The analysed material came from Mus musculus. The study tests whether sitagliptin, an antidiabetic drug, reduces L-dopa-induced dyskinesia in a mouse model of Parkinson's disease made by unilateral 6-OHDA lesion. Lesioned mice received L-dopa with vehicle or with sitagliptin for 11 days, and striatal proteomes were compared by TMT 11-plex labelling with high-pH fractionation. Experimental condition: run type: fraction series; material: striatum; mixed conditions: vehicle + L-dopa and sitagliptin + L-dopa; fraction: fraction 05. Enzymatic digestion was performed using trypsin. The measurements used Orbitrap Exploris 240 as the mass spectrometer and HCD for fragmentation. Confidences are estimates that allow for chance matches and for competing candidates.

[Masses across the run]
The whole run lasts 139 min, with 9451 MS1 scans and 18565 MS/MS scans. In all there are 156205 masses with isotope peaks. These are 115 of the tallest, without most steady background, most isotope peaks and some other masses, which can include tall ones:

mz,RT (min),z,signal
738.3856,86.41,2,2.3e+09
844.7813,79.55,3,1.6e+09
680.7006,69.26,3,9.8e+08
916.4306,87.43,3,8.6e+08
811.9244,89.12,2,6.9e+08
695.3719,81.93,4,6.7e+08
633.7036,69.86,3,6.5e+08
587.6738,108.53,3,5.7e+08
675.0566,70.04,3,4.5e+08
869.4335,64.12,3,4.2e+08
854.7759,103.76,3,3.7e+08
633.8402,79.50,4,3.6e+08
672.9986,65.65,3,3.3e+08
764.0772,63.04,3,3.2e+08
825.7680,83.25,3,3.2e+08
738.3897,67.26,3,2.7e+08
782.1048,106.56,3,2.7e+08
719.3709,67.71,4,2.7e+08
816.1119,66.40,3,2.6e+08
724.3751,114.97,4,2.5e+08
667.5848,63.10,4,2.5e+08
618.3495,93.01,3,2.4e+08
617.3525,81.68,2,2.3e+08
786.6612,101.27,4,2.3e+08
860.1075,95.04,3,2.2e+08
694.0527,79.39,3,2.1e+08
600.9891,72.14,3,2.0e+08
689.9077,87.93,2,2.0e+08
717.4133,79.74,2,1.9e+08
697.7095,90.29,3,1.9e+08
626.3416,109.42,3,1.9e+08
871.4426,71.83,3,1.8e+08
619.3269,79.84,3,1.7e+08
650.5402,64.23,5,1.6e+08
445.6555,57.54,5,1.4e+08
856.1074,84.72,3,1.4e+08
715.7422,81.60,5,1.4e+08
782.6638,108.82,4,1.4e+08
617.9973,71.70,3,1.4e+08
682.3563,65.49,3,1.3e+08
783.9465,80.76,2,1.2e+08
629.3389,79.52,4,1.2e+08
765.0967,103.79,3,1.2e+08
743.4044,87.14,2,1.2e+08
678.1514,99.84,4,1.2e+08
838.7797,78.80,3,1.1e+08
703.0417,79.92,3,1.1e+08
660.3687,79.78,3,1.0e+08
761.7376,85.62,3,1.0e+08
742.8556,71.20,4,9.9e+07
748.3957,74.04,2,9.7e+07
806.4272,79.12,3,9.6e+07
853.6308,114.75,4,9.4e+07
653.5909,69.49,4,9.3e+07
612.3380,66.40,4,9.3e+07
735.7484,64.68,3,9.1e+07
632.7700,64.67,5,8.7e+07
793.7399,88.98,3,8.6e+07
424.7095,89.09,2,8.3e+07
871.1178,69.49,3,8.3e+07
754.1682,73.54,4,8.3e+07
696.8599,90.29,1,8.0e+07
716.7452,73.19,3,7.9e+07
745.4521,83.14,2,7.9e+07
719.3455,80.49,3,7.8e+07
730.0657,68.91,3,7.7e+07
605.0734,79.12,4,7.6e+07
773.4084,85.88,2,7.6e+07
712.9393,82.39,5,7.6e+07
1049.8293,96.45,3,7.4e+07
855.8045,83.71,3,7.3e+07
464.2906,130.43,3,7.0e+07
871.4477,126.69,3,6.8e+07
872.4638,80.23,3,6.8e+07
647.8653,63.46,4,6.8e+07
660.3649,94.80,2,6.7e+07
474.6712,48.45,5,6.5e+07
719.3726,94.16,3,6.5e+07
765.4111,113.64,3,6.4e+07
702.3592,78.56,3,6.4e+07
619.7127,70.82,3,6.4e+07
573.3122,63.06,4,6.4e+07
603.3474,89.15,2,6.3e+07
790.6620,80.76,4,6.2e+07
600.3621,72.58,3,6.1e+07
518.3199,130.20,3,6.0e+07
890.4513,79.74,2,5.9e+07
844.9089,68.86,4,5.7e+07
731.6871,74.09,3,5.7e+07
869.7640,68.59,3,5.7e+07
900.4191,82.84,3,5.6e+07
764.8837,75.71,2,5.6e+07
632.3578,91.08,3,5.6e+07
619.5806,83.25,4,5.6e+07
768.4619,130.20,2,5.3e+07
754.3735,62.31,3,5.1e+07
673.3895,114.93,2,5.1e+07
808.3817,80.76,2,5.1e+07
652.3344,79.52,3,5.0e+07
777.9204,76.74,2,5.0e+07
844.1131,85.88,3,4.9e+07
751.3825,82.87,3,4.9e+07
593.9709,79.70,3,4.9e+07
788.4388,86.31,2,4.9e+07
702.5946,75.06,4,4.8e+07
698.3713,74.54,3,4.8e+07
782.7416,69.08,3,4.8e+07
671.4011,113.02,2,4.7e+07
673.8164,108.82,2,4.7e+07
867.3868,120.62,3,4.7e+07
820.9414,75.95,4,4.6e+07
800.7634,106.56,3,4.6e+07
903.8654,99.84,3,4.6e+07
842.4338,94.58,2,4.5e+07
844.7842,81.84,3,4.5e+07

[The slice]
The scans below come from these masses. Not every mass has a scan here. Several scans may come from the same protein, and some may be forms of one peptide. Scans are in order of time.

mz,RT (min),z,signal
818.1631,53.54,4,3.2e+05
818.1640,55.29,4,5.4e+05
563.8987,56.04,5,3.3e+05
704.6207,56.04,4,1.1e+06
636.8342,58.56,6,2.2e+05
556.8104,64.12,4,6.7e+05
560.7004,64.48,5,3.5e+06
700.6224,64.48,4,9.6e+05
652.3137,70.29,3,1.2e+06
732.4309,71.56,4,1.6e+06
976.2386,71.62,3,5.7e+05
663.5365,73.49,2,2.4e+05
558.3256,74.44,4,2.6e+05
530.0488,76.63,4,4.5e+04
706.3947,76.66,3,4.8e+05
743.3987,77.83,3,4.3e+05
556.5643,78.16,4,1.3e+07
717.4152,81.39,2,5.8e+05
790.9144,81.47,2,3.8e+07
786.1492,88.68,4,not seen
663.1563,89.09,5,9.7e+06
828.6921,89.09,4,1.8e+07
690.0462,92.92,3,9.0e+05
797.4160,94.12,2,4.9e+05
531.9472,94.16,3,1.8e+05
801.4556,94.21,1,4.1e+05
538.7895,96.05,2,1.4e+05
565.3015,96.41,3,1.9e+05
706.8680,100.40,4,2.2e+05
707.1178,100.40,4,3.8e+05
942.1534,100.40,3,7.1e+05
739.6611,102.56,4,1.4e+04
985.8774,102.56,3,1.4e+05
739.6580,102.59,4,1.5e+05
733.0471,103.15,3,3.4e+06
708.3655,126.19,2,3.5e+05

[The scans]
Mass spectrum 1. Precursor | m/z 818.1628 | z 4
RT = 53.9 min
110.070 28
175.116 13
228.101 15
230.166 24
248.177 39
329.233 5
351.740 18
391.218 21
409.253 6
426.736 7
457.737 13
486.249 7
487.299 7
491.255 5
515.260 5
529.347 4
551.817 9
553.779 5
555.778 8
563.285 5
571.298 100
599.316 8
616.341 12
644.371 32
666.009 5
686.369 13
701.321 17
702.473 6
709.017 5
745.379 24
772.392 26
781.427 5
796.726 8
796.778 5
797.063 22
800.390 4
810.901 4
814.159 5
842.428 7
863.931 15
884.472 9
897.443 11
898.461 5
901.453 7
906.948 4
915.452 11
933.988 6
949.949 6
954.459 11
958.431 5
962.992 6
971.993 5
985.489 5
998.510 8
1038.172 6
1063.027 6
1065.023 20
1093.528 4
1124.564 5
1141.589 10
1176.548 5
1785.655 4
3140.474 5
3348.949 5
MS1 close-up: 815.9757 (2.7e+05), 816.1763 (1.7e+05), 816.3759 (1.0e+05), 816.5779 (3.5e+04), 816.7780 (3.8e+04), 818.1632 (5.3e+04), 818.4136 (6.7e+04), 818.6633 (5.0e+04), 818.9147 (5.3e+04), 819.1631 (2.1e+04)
Assignment: [+229.1629]-SGLEEPGK[+229.1629]DGDGQTLAN[+0.9840]GLGPVGESNRR (good)
Peak identities: [(175.116, "y1"), (230.166, "whole tag"), (457.737, "y8²⁺"), (486.249, "y9²⁺"), (487.299, "b3"), (515.260, "y4-NH3"), (571.298, "y11²⁺"), (616.341, "b4"), (686.369, "b9²⁺"), (701.321, "y6-NH3"), (745.379, "b5"), (772.392, "b11²⁺"), (800.390, "y7-NH3"), (842.428, "y23³⁺"), (863.931, "y17²⁺"), (897.443, "y8-NH3"), (906.948, "b14-NH3²⁺"), (915.452, "b14²⁺"), (949.949, "y19²⁺"), (954.459, "y9-NH3"), (962.992, "b15-H2O²⁺"), (971.993, "b15²⁺"), (998.510, "b16-H2O²⁺"), (1065.023, "b17²⁺"), (1093.528, "b18²⁺"), (1124.564, "y11-NH3"), (1141.589, "y11")]

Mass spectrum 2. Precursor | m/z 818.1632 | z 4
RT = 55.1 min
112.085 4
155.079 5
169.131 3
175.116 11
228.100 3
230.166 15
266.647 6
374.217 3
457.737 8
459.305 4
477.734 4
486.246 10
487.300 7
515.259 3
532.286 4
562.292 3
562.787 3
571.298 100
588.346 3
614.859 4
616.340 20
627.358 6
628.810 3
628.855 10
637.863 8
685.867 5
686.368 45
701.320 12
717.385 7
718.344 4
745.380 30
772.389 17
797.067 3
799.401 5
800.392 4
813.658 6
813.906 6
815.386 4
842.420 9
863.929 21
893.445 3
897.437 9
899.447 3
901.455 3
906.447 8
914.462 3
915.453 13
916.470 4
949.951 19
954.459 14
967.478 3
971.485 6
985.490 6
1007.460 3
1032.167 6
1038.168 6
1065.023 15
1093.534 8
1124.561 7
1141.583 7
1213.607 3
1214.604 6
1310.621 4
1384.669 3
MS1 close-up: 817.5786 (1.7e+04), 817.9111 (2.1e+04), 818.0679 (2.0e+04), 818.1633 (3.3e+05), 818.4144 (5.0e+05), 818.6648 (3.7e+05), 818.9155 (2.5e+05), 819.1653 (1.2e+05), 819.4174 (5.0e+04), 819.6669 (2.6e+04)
The same precursor as scan 1. Recurring here: that scan's y1, y8²⁺, y9²⁺, y11, y11²⁺, y17²⁺, y19²⁺ and y23³⁺.
Assignment: [+229.1629]-SGLEEPGK[+229.1629]DGDGQTLAN[+0.9840]GLGPVGESNRR (firm)
Peak identities: [(112.085, "imm R-NH3"), (155.079, "int PG"), (175.116, "y1"), (230.166, "whole tag"), (266.647, "y4²⁺"), (374.217, "b2"), (457.737, "y8²⁺"), (459.305, "a3"), (477.734, "y9-NH3²⁺"), (486.246, "y9²⁺"), (487.300, "b3"), (515.259, "y4-NH3"), (532.286, "y4"), (562.292, "y11-H2O²⁺"), (562.787, "y11-NH3²⁺"), (571.298, "y11²⁺"), (588.346, "a4"), (616.340, "b4"), (627.358, "int PGK[+229.1629]D"), (628.810, "y12²⁺"), (628.855, "b8²⁺"), (686.368, "b9²⁺"), (701.320, "y6-NH3"), (717.385, "a5"), (718.344, "y6"), (745.380, "b5"), (772.389, "b11²⁺"), (799.401, "y7-H2O"), (800.392, "y7-NH3"), (813.658, "precursor-H2O⁴⁺"), (813.906, "precursor-NH3⁴⁺"), (842.420, "y23³⁺"), (863.929, "y17²⁺"), (897.437, "y8-NH3"), (899.447, "b7"), (906.447, "b14-H2O²⁺"), (914.462, "y8"), (915.453, "b14²⁺"), (949.951, "y19²⁺"), (954.459, "y9-NH3"), (971.485, "y9"), (1007.460, "y20²⁺"), (1065.023, "b17²⁺"), (1093.534, "b18²⁺"), (1124.561, "y11-NH3"), (1141.583, "y11"), (1214.604, "y22²⁺"), (1310.621, "y13-NH3")]

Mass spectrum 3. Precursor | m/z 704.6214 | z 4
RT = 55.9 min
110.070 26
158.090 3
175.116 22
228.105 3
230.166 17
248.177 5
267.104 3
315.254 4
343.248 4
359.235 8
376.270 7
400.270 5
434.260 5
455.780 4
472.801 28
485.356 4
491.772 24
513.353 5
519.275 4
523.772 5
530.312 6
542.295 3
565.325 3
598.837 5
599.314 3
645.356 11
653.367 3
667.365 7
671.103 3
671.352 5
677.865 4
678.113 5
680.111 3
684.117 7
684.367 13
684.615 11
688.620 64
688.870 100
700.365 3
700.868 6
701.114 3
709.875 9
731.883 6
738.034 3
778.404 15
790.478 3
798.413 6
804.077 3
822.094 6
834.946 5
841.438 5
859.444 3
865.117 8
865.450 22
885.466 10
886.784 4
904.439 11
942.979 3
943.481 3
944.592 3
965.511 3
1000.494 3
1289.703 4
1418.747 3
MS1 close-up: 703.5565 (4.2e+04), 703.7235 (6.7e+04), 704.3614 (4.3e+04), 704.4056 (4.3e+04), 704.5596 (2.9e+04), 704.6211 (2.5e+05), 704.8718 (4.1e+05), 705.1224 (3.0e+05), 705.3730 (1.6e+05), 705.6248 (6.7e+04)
Assignment: [+229.1629]-LGLM[+15.9949]RDDTLHETEDVK[+229.1629]EAIR (firm)
Peak identities: [(110.070, "imm H"), (158.090, "y1-NH3"), (175.116, "y1"), (230.166, "whole tag"), (315.254, "a1"), (343.248, "b1"), (359.235, "y3"), (400.270, "b2"), (472.801, "y6²⁺"), (485.356, "a3"), (513.353, "b3"), (519.275, "y11³⁺"), (523.772, "b7²⁺"), (530.312, "y7²⁺"), (645.356, "y9²⁺"), (688.620, "precursor-CH4SO⁴⁺"), (688.870, "precursor-CH4SO⁴⁺ iso1"), (700.365, "precursor-NH3⁴⁺"), (700.868, "y10-H2O²⁺"), (709.875, "y10²⁺"), (778.404, "y11²⁺"), (834.946, "y12²⁺"), (885.466, "y13²⁺"), (942.979, "y14²⁺"), (943.481, "y14²⁺ iso1"), (944.592, "y6"), (1000.494, "y15²⁺"), (1289.703, "y9"), (1418.747, "y10")]

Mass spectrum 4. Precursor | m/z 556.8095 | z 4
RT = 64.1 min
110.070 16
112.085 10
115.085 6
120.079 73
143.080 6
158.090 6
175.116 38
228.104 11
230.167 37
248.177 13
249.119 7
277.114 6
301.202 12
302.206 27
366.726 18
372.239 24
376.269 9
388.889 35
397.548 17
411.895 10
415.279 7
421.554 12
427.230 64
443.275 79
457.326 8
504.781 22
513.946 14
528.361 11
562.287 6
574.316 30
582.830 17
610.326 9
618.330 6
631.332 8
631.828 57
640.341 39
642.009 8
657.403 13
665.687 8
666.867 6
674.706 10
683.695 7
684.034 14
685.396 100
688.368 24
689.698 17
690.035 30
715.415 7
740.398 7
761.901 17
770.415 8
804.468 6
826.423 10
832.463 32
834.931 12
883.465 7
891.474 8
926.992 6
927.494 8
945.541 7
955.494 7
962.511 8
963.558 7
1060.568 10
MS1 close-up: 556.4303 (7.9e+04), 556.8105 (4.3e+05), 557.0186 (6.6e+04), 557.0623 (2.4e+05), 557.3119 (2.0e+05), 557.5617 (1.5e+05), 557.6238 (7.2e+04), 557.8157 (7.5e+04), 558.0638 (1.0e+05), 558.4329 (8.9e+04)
Assignment: [+229.1629]-AAALEFLN[+0.9840]RFEEAK[+229.1629]R (firm)
Peak identities: [(112.085, "imm R-NH3"), (115.085, "int AA-CO"), (120.079, "imm F"), (143.080, "int AA"), (158.090, "y1-NH3"), (175.116, "y1"), (230.167, "whole tag"), (249.119, "int EF-CO"), (277.114, "int EF"), (301.202, "b1"), (302.206, "y3²⁺"), (366.726, "y4²⁺"), (372.239, "b2"), (388.889, "y7³⁺"), (415.279, "a3"), (427.230, "y8³⁺"), (443.275, "b3"), (504.781, "y6²⁺"), (513.946, "y10³⁺"), (574.316, "y7-NH3²⁺"), (582.830, "y7²⁺"), (618.330, "y13³⁺"), (631.332, "y8-H2O²⁺"), (631.828, "y8-NH3²⁺"), (640.341, "y8²⁺"), (642.009, "y14³⁺"), (657.403, "a5"), (684.034, "b14³⁺"), (685.396, "b5"), (688.368, "y9-NH3²⁺"), (715.415, "y4-NH3"), (761.901, "y10-NH3²⁺"), (770.415, "y10²⁺"), (804.468, "a6"), (826.423, "y11-NH3²⁺"), (832.463, "b6"), (834.931, "y11²⁺"), (891.474, "y12²⁺"), (926.992, "y13²⁺"), (927.494, "y13²⁺ iso1"), (945.541, "b7"), (962.511, "y14²⁺"), (1060.568, "b8")]

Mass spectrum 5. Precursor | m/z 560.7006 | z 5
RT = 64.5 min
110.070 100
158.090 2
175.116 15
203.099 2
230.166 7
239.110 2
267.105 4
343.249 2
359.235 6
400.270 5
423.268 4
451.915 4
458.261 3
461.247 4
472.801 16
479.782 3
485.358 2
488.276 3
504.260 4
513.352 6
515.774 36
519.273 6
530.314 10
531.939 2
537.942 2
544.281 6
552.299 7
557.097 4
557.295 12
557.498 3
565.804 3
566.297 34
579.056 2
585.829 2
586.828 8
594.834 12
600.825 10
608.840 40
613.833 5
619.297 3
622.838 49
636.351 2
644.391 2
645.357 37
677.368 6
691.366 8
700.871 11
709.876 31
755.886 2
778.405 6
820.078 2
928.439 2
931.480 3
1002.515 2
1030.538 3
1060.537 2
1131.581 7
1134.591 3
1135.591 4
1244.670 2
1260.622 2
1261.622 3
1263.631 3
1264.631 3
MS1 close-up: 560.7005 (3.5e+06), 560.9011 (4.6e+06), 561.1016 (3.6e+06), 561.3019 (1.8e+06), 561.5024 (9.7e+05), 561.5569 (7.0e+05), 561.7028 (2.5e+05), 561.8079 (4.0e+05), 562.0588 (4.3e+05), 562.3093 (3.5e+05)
Compared with scan 3, this peptide measures about 15.99 Da lighter. Shared peaks include scan 3's y1, y3, y6²⁺, y7²⁺, y9²⁺, y10²⁺, y11²⁺ and y11³⁺. Moved by the same mass, divided by the ion's charge: scan 3's b7²⁺ to 515.774.
Assignment: [+229.1629]-LGLMRDDTLHETEDVK[+229.1629]EAIR (firm)
Peak identities: [(110.070, "imm H"), (158.090, "y1-NH3"), (175.116, "y1"), (230.166, "whole tag"), (239.110, "int HE-CO"), (267.105, "int HE"), (343.249, "b1"), (359.235, "y3"), (400.270, "b2"), (423.268, "y5²⁺"), (458.261, "b6²⁺"), (461.247, "b10³⁺"), (472.801, "y6²⁺"), (485.358, "a3"), (488.276, "y4"), (504.260, "b11³⁺"), (513.352, "b3"), (515.774, "b7²⁺"), (519.273, "y11³⁺"), (530.314, "y7²⁺"), (537.942, "b12³⁺"), (557.097, "precursor-H2O⁵⁺"), (557.295, "precursor-NH3⁵⁺"), (557.498, "precursor-NH3⁵⁺ iso1"), (566.297, "b8²⁺"), (585.829, "y8-H2O²⁺"), (594.834, "y8²⁺"), (613.833, "b9-H2O²⁺"), (619.297, "b14³⁺"), (622.838, "b9²⁺"), (636.351, "y9-H2O²⁺"), (644.391, "b4"), (645.357, "y9²⁺"), (691.366, "b10²⁺"), (700.871, "y10-H2O²⁺"), (709.876, "y10²⁺"), (755.886, "b11²⁺"), (778.405, "y11²⁺"), (928.439, "b14²⁺"), (1030.538, "b7"), (1131.581, "b8"), (1244.670, "b9")]

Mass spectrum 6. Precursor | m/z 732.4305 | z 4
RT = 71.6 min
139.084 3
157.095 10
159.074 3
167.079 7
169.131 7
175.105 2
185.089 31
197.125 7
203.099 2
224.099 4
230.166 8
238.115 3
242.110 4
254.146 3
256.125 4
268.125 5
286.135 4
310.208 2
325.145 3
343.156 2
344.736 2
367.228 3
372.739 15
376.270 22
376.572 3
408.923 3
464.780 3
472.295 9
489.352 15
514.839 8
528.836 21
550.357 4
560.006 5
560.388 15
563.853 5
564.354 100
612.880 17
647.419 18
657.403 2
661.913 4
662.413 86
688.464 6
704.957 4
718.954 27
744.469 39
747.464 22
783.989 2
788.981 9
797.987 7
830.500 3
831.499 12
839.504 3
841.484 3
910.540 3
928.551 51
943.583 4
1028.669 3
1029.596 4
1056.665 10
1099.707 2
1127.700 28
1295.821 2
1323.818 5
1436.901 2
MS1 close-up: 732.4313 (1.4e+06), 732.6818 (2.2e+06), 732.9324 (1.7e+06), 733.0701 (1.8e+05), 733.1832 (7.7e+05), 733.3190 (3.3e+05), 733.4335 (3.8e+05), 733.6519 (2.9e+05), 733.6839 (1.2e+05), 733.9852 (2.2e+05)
Assignment: [+229.1629]-TK[+229.1629]PASLAPVLGTTTTTPSPSAIK[+229.1629] (firm)
Peak identities: [(157.095, "int PS-CO"), (159.074, "int AS"), (167.079, "int PS-H2O"), (169.131, "int PV-CO"), (175.105, "int TT-CO"), (185.089, "int PS"), (197.125, "int PV"), (203.099, "int TT"), (230.166, "whole tag"), (238.115, "int PAS-H2O"), (256.125, "int PAS"), (268.125, "int TPS-H2O"), (286.135, "int TPS"), (310.208, "int PVL"), (343.156, "int SPSA"), (344.736, "b2²⁺"), (367.228, "int PVLG"), (372.739, "y5²⁺"), (376.270, "y1"), (464.780, "y7²⁺"), (472.295, "b5²⁺"), (489.352, "y2"), (528.836, "b6²⁺"), (560.388, "y3"), (564.354, "b7²⁺"), (612.880, "b8²⁺"), (647.419, "y4"), (662.413, "b9²⁺"), (688.464, "b2"), (718.954, "b10²⁺"), (744.469, "y5"), (747.464, "b11²⁺"), (788.981, "b12-H2O²⁺"), (797.987, "b12²⁺"), (831.499, "y6"), (839.504, "b13-H2O²⁺"), (910.540, "y7-H2O"), (928.551, "y7"), (943.583, "b5"), (1028.669, "a6"), (1029.596, "y8"), (1056.665, "b6"), (1099.707, "a7"), (1127.700, "b7"), (1295.821, "a9"), (1323.818, "b9"), (1436.901, "b10")]

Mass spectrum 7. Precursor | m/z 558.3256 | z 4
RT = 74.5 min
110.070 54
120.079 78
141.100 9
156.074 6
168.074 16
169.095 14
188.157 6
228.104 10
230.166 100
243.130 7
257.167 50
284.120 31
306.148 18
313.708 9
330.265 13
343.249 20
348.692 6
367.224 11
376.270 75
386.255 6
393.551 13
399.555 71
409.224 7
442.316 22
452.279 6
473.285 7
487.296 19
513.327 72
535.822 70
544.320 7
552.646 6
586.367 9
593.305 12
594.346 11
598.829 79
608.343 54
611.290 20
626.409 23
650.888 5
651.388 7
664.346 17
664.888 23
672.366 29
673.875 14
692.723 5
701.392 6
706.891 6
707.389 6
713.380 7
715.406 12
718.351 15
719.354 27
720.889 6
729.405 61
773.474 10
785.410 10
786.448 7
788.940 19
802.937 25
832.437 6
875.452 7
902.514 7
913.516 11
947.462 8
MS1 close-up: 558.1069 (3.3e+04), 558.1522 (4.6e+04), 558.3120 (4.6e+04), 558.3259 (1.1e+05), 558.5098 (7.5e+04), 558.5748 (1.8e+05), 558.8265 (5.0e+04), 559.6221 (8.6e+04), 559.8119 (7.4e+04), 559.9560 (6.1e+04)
Assignment: [+229.1629]-LVN[+0.9840]N[+0.9840]GEK[+229.1629]LEFLHK[+229.1629] (firm)
Peak identities: [(110.070, "imm H"), (120.079, "imm F"), (230.166, "whole tag"), (243.130, "int LE"), (257.167, "y2²⁺"), (313.708, "y3²⁺"), (343.249, "b1"), (376.270, "y1"), (442.316, "b2"), (513.327, "y2"), (544.320, "int GEK[+229.1629]"), (608.343, "b7²⁺"), (626.409, "y3"), (664.888, "b8²⁺"), (672.366, "b4"), (720.889, "b9-NH3²⁺"), (729.405, "b9²⁺"), (773.474, "y4"), (802.937, "b10²⁺"), (902.514, "y5")]

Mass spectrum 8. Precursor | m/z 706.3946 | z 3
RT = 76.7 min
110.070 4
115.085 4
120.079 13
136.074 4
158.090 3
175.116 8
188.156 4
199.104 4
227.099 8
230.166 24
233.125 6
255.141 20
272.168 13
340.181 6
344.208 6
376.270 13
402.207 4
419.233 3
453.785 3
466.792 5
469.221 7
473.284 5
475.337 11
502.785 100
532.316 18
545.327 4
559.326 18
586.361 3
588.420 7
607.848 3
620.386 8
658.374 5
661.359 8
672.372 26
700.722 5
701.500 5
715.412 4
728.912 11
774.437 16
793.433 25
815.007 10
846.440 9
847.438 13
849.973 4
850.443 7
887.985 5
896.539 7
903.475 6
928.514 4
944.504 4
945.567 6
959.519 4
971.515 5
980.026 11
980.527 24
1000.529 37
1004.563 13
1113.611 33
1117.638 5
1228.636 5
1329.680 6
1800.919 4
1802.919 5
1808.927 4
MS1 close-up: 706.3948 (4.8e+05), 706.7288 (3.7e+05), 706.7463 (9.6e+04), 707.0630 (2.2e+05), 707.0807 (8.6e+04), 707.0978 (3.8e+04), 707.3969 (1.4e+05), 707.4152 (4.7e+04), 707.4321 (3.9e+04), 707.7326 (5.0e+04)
Assignment: [+229.1629]-NSK[+229.1629]TDIPELELFPR (firm)
Peak identities: [(120.079, "imm F"), (158.090, "y1-NH3"), (175.116, "y1"), (199.104, "int PE-CO"), (227.099, "int PE"), (230.166, "whole tag"), (255.141, "y2-NH3"), (272.168, "y2"), (340.181, "int IPE"), (344.208, "b1"), (402.207, "y3-NH3"), (419.233, "y3"), (469.221, "int PELE"), (502.785, "b5²⁺"), (532.316, "y4"), (559.326, "b6²⁺"), (607.848, "b7²⁺"), (661.359, "y5"), (672.372, "b8²⁺"), (700.722, "precursor-NH3³⁺"), (728.912, "b9²⁺"), (774.437, "y6"), (793.433, "b10²⁺"), (849.973, "b11²⁺"), (903.475, "y7"), (1000.529, "y8"), (1004.563, "b5"), (1113.611, "y9"), (1117.638, "b6"), (1228.636, "y10"), (1329.680, "y11")]

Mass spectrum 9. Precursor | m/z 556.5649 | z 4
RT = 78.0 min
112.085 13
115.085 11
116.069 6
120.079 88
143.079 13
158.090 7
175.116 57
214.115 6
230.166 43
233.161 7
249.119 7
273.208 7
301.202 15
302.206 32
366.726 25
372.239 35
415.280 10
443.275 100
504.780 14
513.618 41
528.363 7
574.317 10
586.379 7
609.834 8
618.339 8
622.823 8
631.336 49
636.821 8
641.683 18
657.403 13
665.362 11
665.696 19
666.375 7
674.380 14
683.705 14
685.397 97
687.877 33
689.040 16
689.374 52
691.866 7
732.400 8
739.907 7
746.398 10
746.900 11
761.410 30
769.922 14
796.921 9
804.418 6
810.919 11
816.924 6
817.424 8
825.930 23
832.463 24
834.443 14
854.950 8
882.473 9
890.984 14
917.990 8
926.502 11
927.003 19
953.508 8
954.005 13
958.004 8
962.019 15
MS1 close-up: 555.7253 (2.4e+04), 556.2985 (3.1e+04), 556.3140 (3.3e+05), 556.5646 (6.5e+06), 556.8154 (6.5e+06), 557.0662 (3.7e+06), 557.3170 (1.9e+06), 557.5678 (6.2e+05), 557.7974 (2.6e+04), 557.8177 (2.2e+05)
Compared with scan 4, this peptide measures about 0.98 Da lighter. The peaks in common include that scan's b2, b3, b5, b6, y1, y3²⁺, y4²⁺ and y6²⁺. Shifted by that mass, divided by the ion's charge: that scan's b14³⁺ to 683.705, y10²⁺ to 769.922, y10³⁺ to 513.618, y11²⁺ to 834.443, y12²⁺ to 890.984.
Assignment: [+229.1629]-AAALEFLNRFEEAK[+229.1629]R (firm)
Peak identities: [(112.085, "imm R-NH3"), (115.085, "int AA-CO"), (120.079, "imm F"), (143.079, "int AA"), (158.090, "y1-NH3"), (175.116, "y1"), (230.166, "whole tag"), (273.208, "a1"), (301.202, "b1"), (302.206, "y3²⁺"), (366.726, "y4²⁺"), (372.239, "b2"), (415.280, "a3"), (443.275, "b3"), (504.780, "y6²⁺"), (513.618, "y10³⁺"), (574.317, "y7-NH3²⁺"), (586.379, "y3-NH3"), (631.336, "y8-NH3²⁺"), (641.683, "y14³⁺"), (657.403, "a5"), (683.705, "b14³⁺"), (685.397, "b5"), (687.877, "y9-NH3²⁺"), (746.398, "b11²⁺"), (746.900, "b11²⁺ iso1"), (761.410, "y10-NH3²⁺"), (769.922, "y10²⁺"), (810.919, "b12²⁺"), (825.930, "y11-NH3²⁺"), (832.463, "b6"), (834.443, "y11²⁺"), (882.473, "y12-NH3²⁺"), (890.984, "y12²⁺"), (917.990, "y13-NH3²⁺"), (926.502, "y13²⁺"), (927.003, "y13²⁺ iso1"), (953.508, "y14-NH3²⁺"), (954.005, "y14-NH3²⁺ iso1"), (962.019, "y14²⁺")]

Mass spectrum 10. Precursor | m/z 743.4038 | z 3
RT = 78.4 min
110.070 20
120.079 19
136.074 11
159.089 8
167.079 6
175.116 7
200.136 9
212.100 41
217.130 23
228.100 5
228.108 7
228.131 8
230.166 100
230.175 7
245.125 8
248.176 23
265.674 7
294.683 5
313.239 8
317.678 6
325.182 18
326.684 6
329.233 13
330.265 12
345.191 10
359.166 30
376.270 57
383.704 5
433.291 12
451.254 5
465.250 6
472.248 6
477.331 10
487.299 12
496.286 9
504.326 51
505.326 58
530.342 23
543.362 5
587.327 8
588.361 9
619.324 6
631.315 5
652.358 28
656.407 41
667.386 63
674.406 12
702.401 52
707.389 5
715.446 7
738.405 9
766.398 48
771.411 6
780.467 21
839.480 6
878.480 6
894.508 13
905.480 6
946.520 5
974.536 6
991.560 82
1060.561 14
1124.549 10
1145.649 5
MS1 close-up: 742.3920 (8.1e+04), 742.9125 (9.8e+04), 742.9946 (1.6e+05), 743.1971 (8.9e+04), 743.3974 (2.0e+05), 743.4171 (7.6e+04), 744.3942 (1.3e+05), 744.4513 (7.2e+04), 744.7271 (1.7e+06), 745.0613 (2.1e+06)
Assignment: K[+229.1629]FM[+15.9949]NPFNLPNLYQK[+229.1629] (good)
Peak identities: [(120.079, "imm F"), (136.074, "imm Y"), (200.136, "int NL-CO"), (212.100, "int NP"), (217.130, "int PF-CO"), (228.131, "int NL"), (230.166, "whole tag"), (245.125, "int PF"), (317.678, "b3-H2O²⁺"), (325.182, "int NLP"), (326.684, "b3²⁺"), (330.265, "a1"), (359.166, "int NPF"), (376.270, "y1"), (383.704, "b4²⁺"), (472.248, "int PFNL"), (477.331, "a2"), (487.299, "y2-NH3"), (496.286, "y6²⁺"), (504.326, "y2"), (505.326, "b2"), (588.361, "b3-CH4SO"), (619.324, "b8²⁺"), (652.358, "b3"), (667.386, "y3"), (702.401, "b4-CH4SO"), (738.405, "a4"), (766.398, "b4"), (780.467, "y4"), (894.508, "y5"), (946.520, "b6-CH4SO"), (974.536, "y6-NH3"), (991.560, "y6"), (1060.561, "b7-CH4SO"), (1124.549, "b7")]

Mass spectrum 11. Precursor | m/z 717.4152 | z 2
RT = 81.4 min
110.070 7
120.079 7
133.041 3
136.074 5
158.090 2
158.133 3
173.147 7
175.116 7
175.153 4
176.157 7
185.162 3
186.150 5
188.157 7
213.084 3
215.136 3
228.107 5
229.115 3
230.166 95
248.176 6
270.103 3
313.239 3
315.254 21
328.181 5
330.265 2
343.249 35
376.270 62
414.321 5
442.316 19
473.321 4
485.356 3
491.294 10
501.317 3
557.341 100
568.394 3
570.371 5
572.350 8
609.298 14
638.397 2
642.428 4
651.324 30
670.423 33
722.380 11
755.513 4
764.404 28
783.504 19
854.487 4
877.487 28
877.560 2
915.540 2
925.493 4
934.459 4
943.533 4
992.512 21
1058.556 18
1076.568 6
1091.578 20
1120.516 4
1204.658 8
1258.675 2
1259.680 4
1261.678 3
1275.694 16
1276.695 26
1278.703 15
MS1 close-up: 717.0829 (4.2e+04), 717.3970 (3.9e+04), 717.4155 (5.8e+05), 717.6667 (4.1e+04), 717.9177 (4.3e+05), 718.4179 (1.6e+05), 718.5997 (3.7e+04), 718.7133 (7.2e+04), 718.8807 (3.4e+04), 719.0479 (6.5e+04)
Assignment: [+229.1629]-LVDIIC[+57.0215]DK[+229.1629] (firm)
Peak identities: [(133.041, "imm C(cam)"), (229.115, "int DI"), (230.166, "whole tag"), (315.254, "a1"), (328.181, "int VDI"), (343.249, "b1"), (376.270, "y1"), (414.321, "a2"), (442.316, "b2"), (491.294, "y2"), (557.341, "b3"), (642.428, "a4"), (651.324, "y3"), (670.423, "b4"), (755.513, "a5"), (764.404, "y4"), (783.504, "b5"), (877.487, "y5"), (915.540, "a6"), (943.533, "b6"), (992.512, "y6"), (1058.556, "b7"), (1091.578, "y7")]

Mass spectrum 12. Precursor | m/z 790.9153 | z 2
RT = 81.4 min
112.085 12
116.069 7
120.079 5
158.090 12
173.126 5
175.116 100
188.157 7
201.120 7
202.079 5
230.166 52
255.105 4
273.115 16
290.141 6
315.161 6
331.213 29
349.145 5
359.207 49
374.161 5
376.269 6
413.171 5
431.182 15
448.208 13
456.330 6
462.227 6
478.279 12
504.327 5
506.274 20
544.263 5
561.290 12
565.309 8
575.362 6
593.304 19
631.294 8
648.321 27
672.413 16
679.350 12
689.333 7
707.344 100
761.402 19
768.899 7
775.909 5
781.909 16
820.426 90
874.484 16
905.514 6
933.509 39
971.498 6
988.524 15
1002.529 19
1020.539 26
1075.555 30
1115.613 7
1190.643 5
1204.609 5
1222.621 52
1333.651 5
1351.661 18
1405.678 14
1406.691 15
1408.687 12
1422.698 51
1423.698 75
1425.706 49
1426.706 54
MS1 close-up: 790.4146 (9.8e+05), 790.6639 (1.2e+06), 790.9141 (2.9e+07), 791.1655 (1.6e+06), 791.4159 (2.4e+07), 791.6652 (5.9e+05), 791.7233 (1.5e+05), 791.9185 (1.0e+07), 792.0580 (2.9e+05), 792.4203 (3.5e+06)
Assignment: [+229.1629]-EFSNLISLGTDR (firm)
Peak identities: [(112.085, "imm R-NH3"), (120.079, "imm F"), (158.090, "y1-NH3"), (173.126, "int IS-CO"), (175.116, "y1"), (201.120, "int IS"), (202.079, "int SN"), (230.166, "whole tag"), (273.115, "y2-NH3"), (290.141, "y2"), (315.161, "int SNL"), (331.213, "a1"), (349.145, "int FSN"), (359.207, "b1"), (374.161, "y3-NH3"), (431.182, "y4-NH3"), (448.208, "y4"), (462.227, "int FSNL"), (478.279, "a2"), (506.274, "b2"), (544.263, "y5-NH3"), (561.290, "y5"), (565.309, "a3"), (593.304, "b3"), (631.294, "y6-NH3"), (648.321, "y6"), (679.350, "a4"), (689.333, "b4-H2O"), (707.344, "b4"), (761.402, "y7"), (781.909, "precursor-H2O²⁺"), (820.426, "b5"), (874.484, "y8"), (905.514, "a6"), (933.509, "b6"), (971.498, "y9-NH3"), (988.524, "y9"), (1002.529, "b7-H2O"), (1020.539, "b7"), (1075.555, "y10"), (1115.613, "b8-H2O"), (1190.643, "b9"), (1204.609, "y11-H2O"), (1222.621, "y11")]

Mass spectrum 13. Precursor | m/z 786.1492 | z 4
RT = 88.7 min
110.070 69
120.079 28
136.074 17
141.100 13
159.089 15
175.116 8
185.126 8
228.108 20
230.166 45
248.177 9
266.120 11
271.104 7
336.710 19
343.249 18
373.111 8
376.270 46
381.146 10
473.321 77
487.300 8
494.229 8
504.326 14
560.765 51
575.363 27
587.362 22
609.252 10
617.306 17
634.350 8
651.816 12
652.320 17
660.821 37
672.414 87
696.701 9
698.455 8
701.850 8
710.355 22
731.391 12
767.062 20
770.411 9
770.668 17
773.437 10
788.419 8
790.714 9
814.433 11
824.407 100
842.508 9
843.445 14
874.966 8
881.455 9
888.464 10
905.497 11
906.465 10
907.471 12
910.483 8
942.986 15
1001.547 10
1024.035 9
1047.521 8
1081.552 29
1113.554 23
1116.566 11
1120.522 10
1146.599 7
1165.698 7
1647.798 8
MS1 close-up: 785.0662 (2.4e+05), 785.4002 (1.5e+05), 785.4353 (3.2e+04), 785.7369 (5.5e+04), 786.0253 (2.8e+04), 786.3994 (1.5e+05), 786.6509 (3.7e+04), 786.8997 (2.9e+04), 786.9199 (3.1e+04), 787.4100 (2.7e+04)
Assignment: [+229.1629]-GRGTFPC[+57.0215]DISVLDIHQDLDWNPK[+229.1629] (firm)
Peak identities: [(110.070, "imm H"), (120.079, "imm F"), (159.089, "imm W"), (230.166, "whole tag"), (266.120, "int HQ"), (373.111, "int PC[+57.0215]D"), (376.270, "y1"), (381.146, "int HQD"), (473.321, "y2"), (494.229, "int DIHQ"), (560.765, "b8²⁺"), (587.362, "y3"), (617.306, "b9²⁺"), (651.816, "b10-H2O²⁺"), (652.320, "b10-H2O²⁺ iso1"), (660.821, "b10²⁺"), (710.355, "b11²⁺"), (731.391, "b5-NH3"), (773.437, "y4"), (824.407, "b13²⁺"), (888.464, "y5"), (1001.547, "y6"), (1116.566, "y7"), (1120.522, "b8"), (1647.798, "b13")]

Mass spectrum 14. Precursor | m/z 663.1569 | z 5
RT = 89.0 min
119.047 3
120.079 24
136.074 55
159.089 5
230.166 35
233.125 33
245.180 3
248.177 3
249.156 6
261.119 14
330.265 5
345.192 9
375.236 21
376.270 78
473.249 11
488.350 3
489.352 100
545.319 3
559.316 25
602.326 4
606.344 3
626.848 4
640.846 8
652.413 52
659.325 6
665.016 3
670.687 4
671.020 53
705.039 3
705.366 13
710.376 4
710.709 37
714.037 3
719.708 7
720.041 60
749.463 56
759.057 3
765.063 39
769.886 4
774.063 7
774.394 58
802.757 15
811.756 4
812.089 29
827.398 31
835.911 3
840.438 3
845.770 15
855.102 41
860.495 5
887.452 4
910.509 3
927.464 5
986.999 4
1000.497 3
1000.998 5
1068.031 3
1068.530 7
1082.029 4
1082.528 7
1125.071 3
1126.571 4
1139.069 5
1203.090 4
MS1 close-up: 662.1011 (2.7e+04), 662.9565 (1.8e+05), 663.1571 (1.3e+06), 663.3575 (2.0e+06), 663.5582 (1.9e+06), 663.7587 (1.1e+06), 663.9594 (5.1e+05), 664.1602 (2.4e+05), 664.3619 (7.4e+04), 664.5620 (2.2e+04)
Assignment: [+229.1629]-DQWTK[+229.1629]YEEDK[+229.1629]FYLEPYLK[+229.1629] (firm)
Peak identities: [(120.079, "imm F"), (136.074, "imm Y"), (159.089, "imm W"), (230.166, "whole tag"), (233.125, "int PY-CO"), (245.180, "y2²⁺"), (261.119, "int PY"), (345.192, "b1"), (375.236, "y4²⁺"), (376.270, "y1"), (473.249, "b2"), (489.352, "y2"), (559.316, "b5²⁺"), (602.326, "int EDK[+229.1629]"), (640.846, "b6²⁺"), (652.413, "y3"), (659.325, "b3"), (671.020, "b10³⁺"), (705.366, "b7²⁺"), (720.041, "b11³⁺"), (749.463, "y4"), (769.886, "b8²⁺"), (774.394, "b12³⁺"), (812.089, "b13³⁺"), (827.398, "b9²⁺"), (855.102, "b14³⁺"), (860.495, "y5-H2O"), (887.452, "b15³⁺")]

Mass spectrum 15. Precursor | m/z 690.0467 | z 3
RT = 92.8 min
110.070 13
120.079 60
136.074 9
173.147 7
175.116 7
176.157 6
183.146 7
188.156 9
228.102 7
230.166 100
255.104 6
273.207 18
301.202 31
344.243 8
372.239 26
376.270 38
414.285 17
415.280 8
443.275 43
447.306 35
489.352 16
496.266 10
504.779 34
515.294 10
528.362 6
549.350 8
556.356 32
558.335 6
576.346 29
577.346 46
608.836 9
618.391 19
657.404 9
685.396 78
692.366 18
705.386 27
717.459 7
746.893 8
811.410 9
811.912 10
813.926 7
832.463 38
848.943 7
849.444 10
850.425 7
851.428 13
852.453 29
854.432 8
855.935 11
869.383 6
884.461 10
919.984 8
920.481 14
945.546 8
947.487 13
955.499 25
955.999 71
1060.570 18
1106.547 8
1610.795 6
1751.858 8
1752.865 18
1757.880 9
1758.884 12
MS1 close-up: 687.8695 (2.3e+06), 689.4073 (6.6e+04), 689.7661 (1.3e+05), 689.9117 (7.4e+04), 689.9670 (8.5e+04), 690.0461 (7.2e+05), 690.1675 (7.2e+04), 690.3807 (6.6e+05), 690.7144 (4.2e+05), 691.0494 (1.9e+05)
Compared with scan 4, the neutral mass is about 156.09 Da lighter. Recurring here: scan 4's b1, b2, b3, b5, b6, b7 and b8. Moved by the same mass, divided by the ion's charge: scan 4's y7²⁺ to 504.779 (y6²⁺ here), y10²⁺ to 692.366 (y9²⁺ here), y13²⁺ to 848.943 (y12²⁺ here), y14²⁺ to 884.461 (y13²⁺ here).
Assignment: [+229.1629]-AAALEFLN[+0.9840]RFEEAK[+229.1629] (firm)
Peak identities: [(120.079, "imm F"), (230.166, "whole tag"), (273.207, "a1"), (301.202, "b1"), (344.243, "a2"), (372.239, "b2"), (376.270, "y1"), (415.280, "a3"), (443.275, "b3"), (447.306, "y2"), (496.266, "y6-NH3²⁺"), (504.779, "y6²⁺"), (528.362, "a4"), (556.356, "b4"), (558.335, "y3-H2O"), (576.346, "y3"), (608.836, "b9²⁺"), (657.404, "a5"), (685.396, "b5"), (692.366, "y9²⁺"), (705.386, "y4"), (746.893, "b11²⁺"), (811.410, "b12²⁺"), (811.912, "b12²⁺ iso1"), (832.463, "b6"), (848.943, "y12²⁺"), (849.444, "y12²⁺ iso1"), (852.453, "y5"), (884.461, "y13²⁺"), (945.546, "b7"), (1060.570, "b8"), (1106.547, "y7-NH3")]

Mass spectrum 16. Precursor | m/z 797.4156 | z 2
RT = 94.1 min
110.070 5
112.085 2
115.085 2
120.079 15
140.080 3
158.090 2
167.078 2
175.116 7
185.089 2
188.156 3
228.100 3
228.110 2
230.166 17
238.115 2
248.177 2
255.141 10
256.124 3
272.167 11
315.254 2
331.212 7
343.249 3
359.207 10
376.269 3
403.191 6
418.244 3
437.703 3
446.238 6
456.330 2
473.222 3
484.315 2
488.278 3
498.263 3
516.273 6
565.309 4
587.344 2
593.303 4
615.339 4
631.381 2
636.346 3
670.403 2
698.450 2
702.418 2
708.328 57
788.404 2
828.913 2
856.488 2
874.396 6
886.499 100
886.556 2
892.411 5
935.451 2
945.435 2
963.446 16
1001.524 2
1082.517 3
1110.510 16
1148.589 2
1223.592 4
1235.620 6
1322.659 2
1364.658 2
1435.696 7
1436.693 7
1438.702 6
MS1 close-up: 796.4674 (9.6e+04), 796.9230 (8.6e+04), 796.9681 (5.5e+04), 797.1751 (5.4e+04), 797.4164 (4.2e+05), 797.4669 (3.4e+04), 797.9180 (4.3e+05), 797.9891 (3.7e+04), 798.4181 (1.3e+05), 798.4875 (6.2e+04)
Assignment: [+229.1629]-ESFDPSAFLVPR (firm)
Peak identities: [(112.085, "imm R-NH3"), (120.079, "imm F"), (158.090, "y1-NH3"), (167.078, "int PS-H2O"), (175.116, "y1"), (185.089, "int PS"), (230.166, "whole tag"), (238.115, "int PSA-H2O"), (255.141, "y2-NH3"), (256.124, "int PSA"), (272.167, "y2"), (331.212, "a1"), (359.207, "b1"), (403.191, "int PSAF"), (418.244, "a2"), (446.238, "b2"), (484.315, "y4"), (516.273, "int PSAFL"), (565.309, "a3"), (593.303, "b3"), (615.339, "int PSAFLV"), (631.381, "y5"), (702.418, "y6"), (708.328, "b4"), (788.404, "precursor-H2O²⁺"), (874.396, "b6-H2O"), (886.499, "y8"), (892.411, "b6"), (935.451, "a7"), (945.435, "b7-H2O"), (963.446, "b7"), (1001.524, "y9"), (1082.517, "a8"), (1110.510, "b8"), (1148.589, "y10"), (1223.592, "b9"), (1235.620, "y11"), (1322.659, "b10")]

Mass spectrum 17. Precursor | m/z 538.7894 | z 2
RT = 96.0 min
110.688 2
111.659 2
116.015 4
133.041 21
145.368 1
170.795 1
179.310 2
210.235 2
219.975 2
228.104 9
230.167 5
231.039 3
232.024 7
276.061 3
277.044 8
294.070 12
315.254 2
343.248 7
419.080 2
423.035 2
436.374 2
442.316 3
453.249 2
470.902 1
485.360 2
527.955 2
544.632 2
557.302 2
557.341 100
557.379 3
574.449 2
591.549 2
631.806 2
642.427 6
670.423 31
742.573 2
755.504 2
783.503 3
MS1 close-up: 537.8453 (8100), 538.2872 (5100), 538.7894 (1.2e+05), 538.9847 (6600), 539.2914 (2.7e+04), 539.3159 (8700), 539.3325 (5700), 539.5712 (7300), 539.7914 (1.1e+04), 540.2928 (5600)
Against scan 11, this peptide measures about 357.25 Da lighter. Shared peaks include scan 11's b1, b2, b3, b4 and b5. Moved by the same mass: scan 11's y3 to 294.070 (y2 here).
Assignment: [+229.1629]-LVDIIC[+57.0215]D (good)
Peak identities: [(133.041, "imm C(cam)"), (230.167, "whole tag"), (276.061, "y2-H2O"), (294.070, "y2"), (315.254, "a1"), (343.248, "b1"), (442.316, "b2"), (557.341, "b3"), (642.427, "a4"), (670.423, "b4"), (783.503, "b5")]

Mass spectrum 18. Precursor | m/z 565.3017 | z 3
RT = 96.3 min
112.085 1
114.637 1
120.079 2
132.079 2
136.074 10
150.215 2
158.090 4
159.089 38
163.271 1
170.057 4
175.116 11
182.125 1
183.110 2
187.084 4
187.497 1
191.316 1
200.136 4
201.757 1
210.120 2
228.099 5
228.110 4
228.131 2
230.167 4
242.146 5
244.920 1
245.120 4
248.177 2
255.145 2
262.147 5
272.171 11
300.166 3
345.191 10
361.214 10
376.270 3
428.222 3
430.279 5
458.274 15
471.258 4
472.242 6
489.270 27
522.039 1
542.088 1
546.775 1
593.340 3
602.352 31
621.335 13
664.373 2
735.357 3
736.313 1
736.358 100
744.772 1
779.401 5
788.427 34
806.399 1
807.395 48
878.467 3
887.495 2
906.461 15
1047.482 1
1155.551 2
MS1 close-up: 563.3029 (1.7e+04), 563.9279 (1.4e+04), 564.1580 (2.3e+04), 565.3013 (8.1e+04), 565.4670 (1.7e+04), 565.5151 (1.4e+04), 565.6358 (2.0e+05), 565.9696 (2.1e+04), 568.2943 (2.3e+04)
Assignment: [+229.1629]-DLYDAVWIQVSR (firm)
Peak identities: [(112.085, "imm R-NH3"), (136.074, "imm Y"), (158.090, "y1-NH3"), (159.089, "imm W"), (175.116, "y1"), (200.136, "int QV-CO"), (228.131, "int QV"), (230.167, "whole tag"), (242.146, "int IQ"), (245.120, "y2-NH3"), (262.147, "y2"), (272.171, "int WI-CO"), (300.166, "int WI"), (345.191, "b1"), (361.214, "y3"), (428.222, "int WIQ"), (430.279, "a2"), (458.274, "b2"), (471.258, "y4-H2O"), (472.242, "y4-NH3"), (489.270, "y4"), (593.340, "a3"), (602.352, "y5"), (621.335, "b3"), (736.358, "b4"), (779.401, "a5"), (788.427, "y6"), (807.395, "b5"), (878.467, "a6"), (887.495, "y7"), (906.461, "b6")]

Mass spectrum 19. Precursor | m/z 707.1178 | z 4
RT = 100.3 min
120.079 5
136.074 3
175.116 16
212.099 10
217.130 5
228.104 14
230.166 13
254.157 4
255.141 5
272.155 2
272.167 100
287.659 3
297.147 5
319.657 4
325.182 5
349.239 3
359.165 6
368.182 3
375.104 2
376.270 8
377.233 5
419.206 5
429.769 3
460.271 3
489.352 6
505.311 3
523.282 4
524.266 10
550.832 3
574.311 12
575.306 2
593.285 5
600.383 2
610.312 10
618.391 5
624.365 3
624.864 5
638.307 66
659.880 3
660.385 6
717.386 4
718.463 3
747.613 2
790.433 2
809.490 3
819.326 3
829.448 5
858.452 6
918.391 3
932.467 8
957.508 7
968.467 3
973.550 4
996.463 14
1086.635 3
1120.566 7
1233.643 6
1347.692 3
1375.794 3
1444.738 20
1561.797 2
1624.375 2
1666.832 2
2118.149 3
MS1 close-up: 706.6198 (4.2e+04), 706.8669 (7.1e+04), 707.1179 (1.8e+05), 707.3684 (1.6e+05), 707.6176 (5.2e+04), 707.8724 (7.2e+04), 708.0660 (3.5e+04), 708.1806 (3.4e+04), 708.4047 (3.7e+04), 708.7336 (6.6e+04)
Assignment: [+229.1629]-FM[+15.9949]NPFNLPNLYQK[+229.1629]LENDPR picked at isotope +1 (good)
Peak identities: [(120.079, "imm F"), (136.074, "imm Y"), (175.116, "y1"), (212.099, "int NP"), (230.166, "whole tag"), (254.157, "y2-H2O"), (255.141, "y2-NH3"), (272.167, "y2"), (325.182, "int NLP"), (349.239, "a1"), (359.165, "int NPF"), (377.233, "b1"), (460.271, "b2-CH4SO"), (524.266, "b2"), (574.311, "b3-CH4SO"), (600.383, "int K[+229.1629]LE"), (610.312, "a3"), (638.307, "b3"), (858.452, "y12²⁺"), (932.467, "b6-CH4SO"), (968.467, "a6"), (973.550, "int PNLYQK[+229.1629]"), (996.463, "b6")]

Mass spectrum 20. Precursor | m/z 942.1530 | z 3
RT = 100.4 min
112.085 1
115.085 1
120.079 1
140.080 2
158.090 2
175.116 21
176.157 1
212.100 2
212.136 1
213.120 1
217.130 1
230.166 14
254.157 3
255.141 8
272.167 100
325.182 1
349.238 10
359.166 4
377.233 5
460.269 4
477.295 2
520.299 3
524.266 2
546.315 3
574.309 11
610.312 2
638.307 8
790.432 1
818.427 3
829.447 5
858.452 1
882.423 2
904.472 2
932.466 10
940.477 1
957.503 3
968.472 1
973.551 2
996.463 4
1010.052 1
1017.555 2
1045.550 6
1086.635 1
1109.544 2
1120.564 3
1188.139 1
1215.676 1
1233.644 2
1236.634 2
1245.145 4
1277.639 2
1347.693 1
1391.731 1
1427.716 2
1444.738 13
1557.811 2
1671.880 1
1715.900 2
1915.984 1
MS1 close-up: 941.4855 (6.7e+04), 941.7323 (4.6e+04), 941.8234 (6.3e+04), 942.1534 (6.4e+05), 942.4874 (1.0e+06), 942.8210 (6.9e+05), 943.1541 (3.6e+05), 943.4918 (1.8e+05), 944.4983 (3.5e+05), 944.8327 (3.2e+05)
Assignment: [+229.1629]-FM[+15.9949]NPFNLPNLYQK[+229.1629]LENDPR (firm)
Peak identities: [(112.085, "imm R-NH3"), (120.079, "imm F"), (158.090, "y1-NH3"), (175.116, "y1"), (212.100, "int NP"), (230.166, "whole tag"), (254.157, "y2-H2O"), (255.141, "y2-NH3"), (272.167, "y2"), (325.182, "int NLP"), (349.238, "a1"), (359.166, "int NPF"), (377.233, "b1"), (460.269, "b2-CH4SO"), (524.266, "b2"), (574.309, "b3-CH4SO"), (610.312, "a3"), (638.307, "b3"), (818.427, "b5-CH4SO"), (858.452, "y12²⁺"), (882.423, "b5"), (932.466, "b6-CH4SO"), (968.472, "a6"), (973.551, "int PNLYQK[+229.1629]"), (996.463, "b6"), (1045.550, "y15²⁺"), (1109.544, "b7"), (1391.731, "y9"), (1715.900, "y12")]

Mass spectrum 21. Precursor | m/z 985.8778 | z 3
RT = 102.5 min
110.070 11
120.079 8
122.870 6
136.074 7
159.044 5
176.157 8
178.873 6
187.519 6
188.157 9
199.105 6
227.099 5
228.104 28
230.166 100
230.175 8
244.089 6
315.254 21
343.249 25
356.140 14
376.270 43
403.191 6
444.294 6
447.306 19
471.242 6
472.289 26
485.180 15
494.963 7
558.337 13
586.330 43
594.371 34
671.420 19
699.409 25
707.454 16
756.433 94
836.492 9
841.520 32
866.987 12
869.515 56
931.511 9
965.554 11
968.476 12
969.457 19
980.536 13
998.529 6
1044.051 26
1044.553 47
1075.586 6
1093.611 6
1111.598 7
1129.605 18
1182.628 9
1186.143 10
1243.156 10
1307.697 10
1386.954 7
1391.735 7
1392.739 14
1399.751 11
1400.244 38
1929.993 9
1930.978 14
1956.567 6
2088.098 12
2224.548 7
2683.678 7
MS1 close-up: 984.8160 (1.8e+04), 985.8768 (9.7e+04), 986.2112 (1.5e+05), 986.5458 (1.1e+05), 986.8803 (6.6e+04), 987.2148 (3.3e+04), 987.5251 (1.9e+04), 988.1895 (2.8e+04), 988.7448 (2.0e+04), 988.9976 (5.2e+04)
Assignment: [+229.1629]-LENLGIPEEELLRQQQELFAK[+229.1629] (firm)
Peak identities: [(120.079, "imm F"), (230.166, "whole tag"), (315.254, "a1"), (343.249, "b1"), (356.140, "int PEE"), (376.270, "y1"), (444.294, "a2"), (447.306, "y2"), (472.289, "b2"), (485.180, "int PEEE"), (558.337, "a3"), (586.330, "b3"), (594.371, "y3"), (671.420, "a4"), (699.409, "b4"), (707.454, "y4"), (756.433, "b5"), (836.492, "y5"), (841.520, "a6"), (869.515, "b6"), (1044.051, "y15²⁺"), (1044.553, "y15²⁺ iso1"), (1075.586, "y7-NH3")]

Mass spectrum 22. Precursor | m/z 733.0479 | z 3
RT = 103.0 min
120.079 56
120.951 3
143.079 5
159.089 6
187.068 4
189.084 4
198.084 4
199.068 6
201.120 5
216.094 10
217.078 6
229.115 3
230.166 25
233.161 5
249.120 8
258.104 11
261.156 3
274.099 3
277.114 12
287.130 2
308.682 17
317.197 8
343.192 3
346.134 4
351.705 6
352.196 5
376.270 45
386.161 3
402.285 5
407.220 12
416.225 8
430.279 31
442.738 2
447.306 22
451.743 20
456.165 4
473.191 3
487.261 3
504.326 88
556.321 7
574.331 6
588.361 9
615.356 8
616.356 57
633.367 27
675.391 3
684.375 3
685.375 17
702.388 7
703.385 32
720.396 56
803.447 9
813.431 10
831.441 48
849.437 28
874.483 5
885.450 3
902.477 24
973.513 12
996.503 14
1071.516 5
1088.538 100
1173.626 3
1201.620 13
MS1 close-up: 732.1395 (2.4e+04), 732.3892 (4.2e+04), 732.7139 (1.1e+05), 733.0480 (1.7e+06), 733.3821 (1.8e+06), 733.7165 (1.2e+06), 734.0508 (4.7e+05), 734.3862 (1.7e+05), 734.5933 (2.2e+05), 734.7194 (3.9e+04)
Assignment: [+229.1629]-SLWSQAADLFESEGAK[+229.1629] (firm)
Peak identities: [(120.079, "imm F"), (143.079, "int AA"), (159.089, "imm W"), (187.068, "int AD"), (189.084, "int ES-CO"), (198.084, "int SQ-H2O"), (199.068, "int ES-H2O"), (201.120, "int DL-CO"), (216.094, "int SQ"), (217.078, "int ES"), (229.115, "int DL"), (230.166, "whole tag"), (233.161, "int LF-CO"), (249.120, "int FE-CO"), (258.104, "int AAD"), (261.156, "int LF"), (274.099, "int SEG"), (277.114, "int FE"), (287.130, "int SQA"), (317.197, "b1"), (376.270, "y1"), (386.161, "int QAAD"), (402.285, "a2"), (430.279, "b2"), (447.306, "y2"), (504.326, "y3"), (588.361, "a3"), (615.356, "y4-H2O"), (616.356, "b3"), (633.367, "y4"), (675.391, "a4"), (685.375, "b4-H2O"), (702.388, "y5-H2O"), (703.385, "b4"), (720.396, "y5"), (803.447, "a5"), (813.431, "b5-H2O"), (831.441, "b5"), (849.437, "y6"), (874.483, "a6"), (885.450, "b6-NH3"), (902.477, "b6"), (973.513, "b7"), (996.503, "y7"), (1071.516, "b8-NH3"), (1088.538, "b8"), (1173.626, "a9"), (1201.620, "b9")]

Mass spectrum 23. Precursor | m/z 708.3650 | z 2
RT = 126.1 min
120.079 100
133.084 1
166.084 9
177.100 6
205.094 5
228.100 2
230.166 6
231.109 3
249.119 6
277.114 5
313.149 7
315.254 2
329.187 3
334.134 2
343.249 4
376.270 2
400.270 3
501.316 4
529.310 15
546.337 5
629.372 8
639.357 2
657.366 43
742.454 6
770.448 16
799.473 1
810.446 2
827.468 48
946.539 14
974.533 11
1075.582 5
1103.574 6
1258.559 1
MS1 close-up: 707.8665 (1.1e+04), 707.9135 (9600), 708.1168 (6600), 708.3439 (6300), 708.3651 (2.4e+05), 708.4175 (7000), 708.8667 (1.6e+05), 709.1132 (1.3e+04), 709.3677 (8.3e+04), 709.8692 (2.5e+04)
Assignment: [+229.1629]-LGEQLGFEFF (firm)
Peak identities: [(120.079, "imm F"), (166.084, "y1"), (177.100, "int GF-CO"), (205.094, "int GF"), (230.166, "whole tag"), (249.119, "int FE-CO"), (277.114, "int FE"), (313.149, "y2"), (315.254, "a1"), (334.134, "int GFE"), (343.249, "b1"), (400.270, "b2"), (501.316, "a3"), (529.310, "b3"), (629.372, "a4"), (639.357, "b4-H2O"), (657.366, "b4"), (742.454, "a5"), (770.448, "b5"), (799.473, "a6"), (810.446, "b6-NH3"), (827.468, "b6"), (946.539, "a7"), (974.533, "b7"), (1075.582, "a8"), (1103.574, "b8")]

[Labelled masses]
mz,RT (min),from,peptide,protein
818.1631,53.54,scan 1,[+229.1629]-SGLEEPGK[+229.1629]DGDGQTLAN[+0.9840]GLGPVGESNRR,Ppfia3
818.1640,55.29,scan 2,[+229.1629]-SGLEEPGK[+229.1629]DGDGQTLAN[+0.9840]GLGPVGESNRR,Ppfia3
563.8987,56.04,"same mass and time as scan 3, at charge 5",[+229.1629]-LGLM[+15.9949]RDDTLHETEDVK[+229.1629]EAIR,Uqcrb
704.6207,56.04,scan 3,[+229.1629]-LGLM[+15.9949]RDDTLHETEDVK[+229.1629]EAIR,Uqcrb
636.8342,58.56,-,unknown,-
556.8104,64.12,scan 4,[+229.1629]-AAALEFLN[+0.9840]RFEEAK[+229.1629]R,Stip1
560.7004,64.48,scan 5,[+229.1629]-LGLMRDDTLHETEDVK[+229.1629]EAIR,Uqcrb
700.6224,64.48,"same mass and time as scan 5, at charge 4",[+229.1629]-LGLMRDDTLHETEDVK[+229.1629]EAIR,Uqcrb
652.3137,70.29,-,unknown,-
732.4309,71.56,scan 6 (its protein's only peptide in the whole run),[+229.1629]-TK[+229.1629]PASLAPVLGTTTTTPSPSAIK[+229.1629],Prcc (rests on one peptide)
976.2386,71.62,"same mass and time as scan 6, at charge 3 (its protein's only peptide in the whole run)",[+229.1629]-TK[+229.1629]PASLAPVLGTTTTTPSPSAIK[+229.1629],Prcc (rests on one peptide)
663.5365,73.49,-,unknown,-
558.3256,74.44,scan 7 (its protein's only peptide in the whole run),[+229.1629]-LVN[+0.9840]N[+0.9840]GEK[+229.1629]LEFLHK[+229.1629],Sf3b3 (rests on one peptide)
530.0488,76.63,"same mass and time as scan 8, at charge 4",[+229.1629]-NSK[+229.1629]TDIPELELFPR,Usp32
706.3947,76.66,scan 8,[+229.1629]-NSK[+229.1629]TDIPELELFPR,Usp32
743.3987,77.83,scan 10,K[+229.1629]FM[+15.9949]NPFNLPNLYQK[+229.1629],Stip1
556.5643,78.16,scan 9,[+229.1629]-AAALEFLNRFEEAK[+229.1629]R,Stip1
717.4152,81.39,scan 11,[+229.1629]-LVDIIC[+57.0215]DK[+229.1629],Rab3c (or a close relative)
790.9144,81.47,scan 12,[+229.1629]-EFSNLISLGTDR,Ppfia3
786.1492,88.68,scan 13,[+229.1629]-GRGTFPC[+57.0215]DISVLDIHQDLDWNPK[+229.1629],Usp47
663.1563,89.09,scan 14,[+229.1629]-DQWTK[+229.1629]YEEDK[+229.1629]FYLEPYLK[+229.1629],Uqcrb
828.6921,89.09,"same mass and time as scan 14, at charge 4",[+229.1629]-DQWTK[+229.1629]YEEDK[+229.1629]FYLEPYLK[+229.1629],Uqcrb
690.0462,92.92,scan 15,[+229.1629]-AAALEFLN[+0.9840]RFEEAK[+229.1629],Stip1
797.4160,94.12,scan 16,[+229.1629]-ESFDPSAFLVPR,Usp32
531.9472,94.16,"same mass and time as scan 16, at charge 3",[+229.1629]-ESFDPSAFLVPR,Usp32
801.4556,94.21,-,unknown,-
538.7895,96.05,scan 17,[+229.1629]-LVDIIC[+57.0215]D,Rab3c (or a close relative)
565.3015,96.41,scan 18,[+229.1629]-DLYDAVWIQVSR,Usp32
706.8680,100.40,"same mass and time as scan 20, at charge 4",[+229.1629]-FM[+15.9949]NPFNLPNLYQK[+229.1629]LENDPR,Stip1
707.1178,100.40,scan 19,[+229.1629]-FM[+15.9949]NPFNLPNLYQK[+229.1629]LENDPR picked at isotope +1,Stip1
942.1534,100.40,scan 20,[+229.1629]-FM[+15.9949]NPFNLPNLYQK[+229.1629]LENDPR,Stip1
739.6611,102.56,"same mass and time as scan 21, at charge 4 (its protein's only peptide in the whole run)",[+229.1629]-LENLGIPEEELLRQQQELFAK[+229.1629],Dr1 (rests on one peptide)
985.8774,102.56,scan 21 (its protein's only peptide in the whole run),[+229.1629]-LENLGIPEEELLRQQQELFAK[+229.1629],Dr1 (rests on one peptide)
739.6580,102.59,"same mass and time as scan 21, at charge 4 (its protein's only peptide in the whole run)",[+229.1629]-LENLGIPEEELLRQQQELFAK[+229.1629],Dr1 (rests on one peptide)
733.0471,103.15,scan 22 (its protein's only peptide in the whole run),[+229.1629]-SLWSQAADLFESEGAK[+229.1629],Qrsl1 (rests on one peptide)
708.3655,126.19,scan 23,[+229.1629]-LGEQLGFEFF,Rab3c

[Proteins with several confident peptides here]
- Scans 1, 2 and 12: 2 peptides of Liprin-alpha-3 (Ppfia3, P60469). These scans cover residues 207-234 and 1103-1114 of its 1194 residues.
- Scans 3, 5 and 14: 2 peptides of Cytochrome b-c1 complex subunit 7 (Uqcrb, Q9D855). These scans cover residues 30-49 and 79-96 of its 111 residues.
- Scans 4, 9, 10, 15, 19 and 20: 4 peptides of Stress-induced-phosphoprotein 1 (Stip1, Q60864). These scans cover residues 79-93 and 123-142 of its 543 residues.
- Scans 8, 16 and 18: 3 peptides of Ubiquitin carboxyl-terminal hydrolase 32 (Usp32, F8VPZ3). These scans cover residues 587-600, 1117-1128 and 1304-1315 of its 1604 residues.
- Scans 11, 17 and 23: 3 peptides of Ras-related protein Rab-3C (Rab3c, P62823). These scans cover residues 161-170 and 187-194 of its 227 residues. 2 of the peptides could also come from a close relative.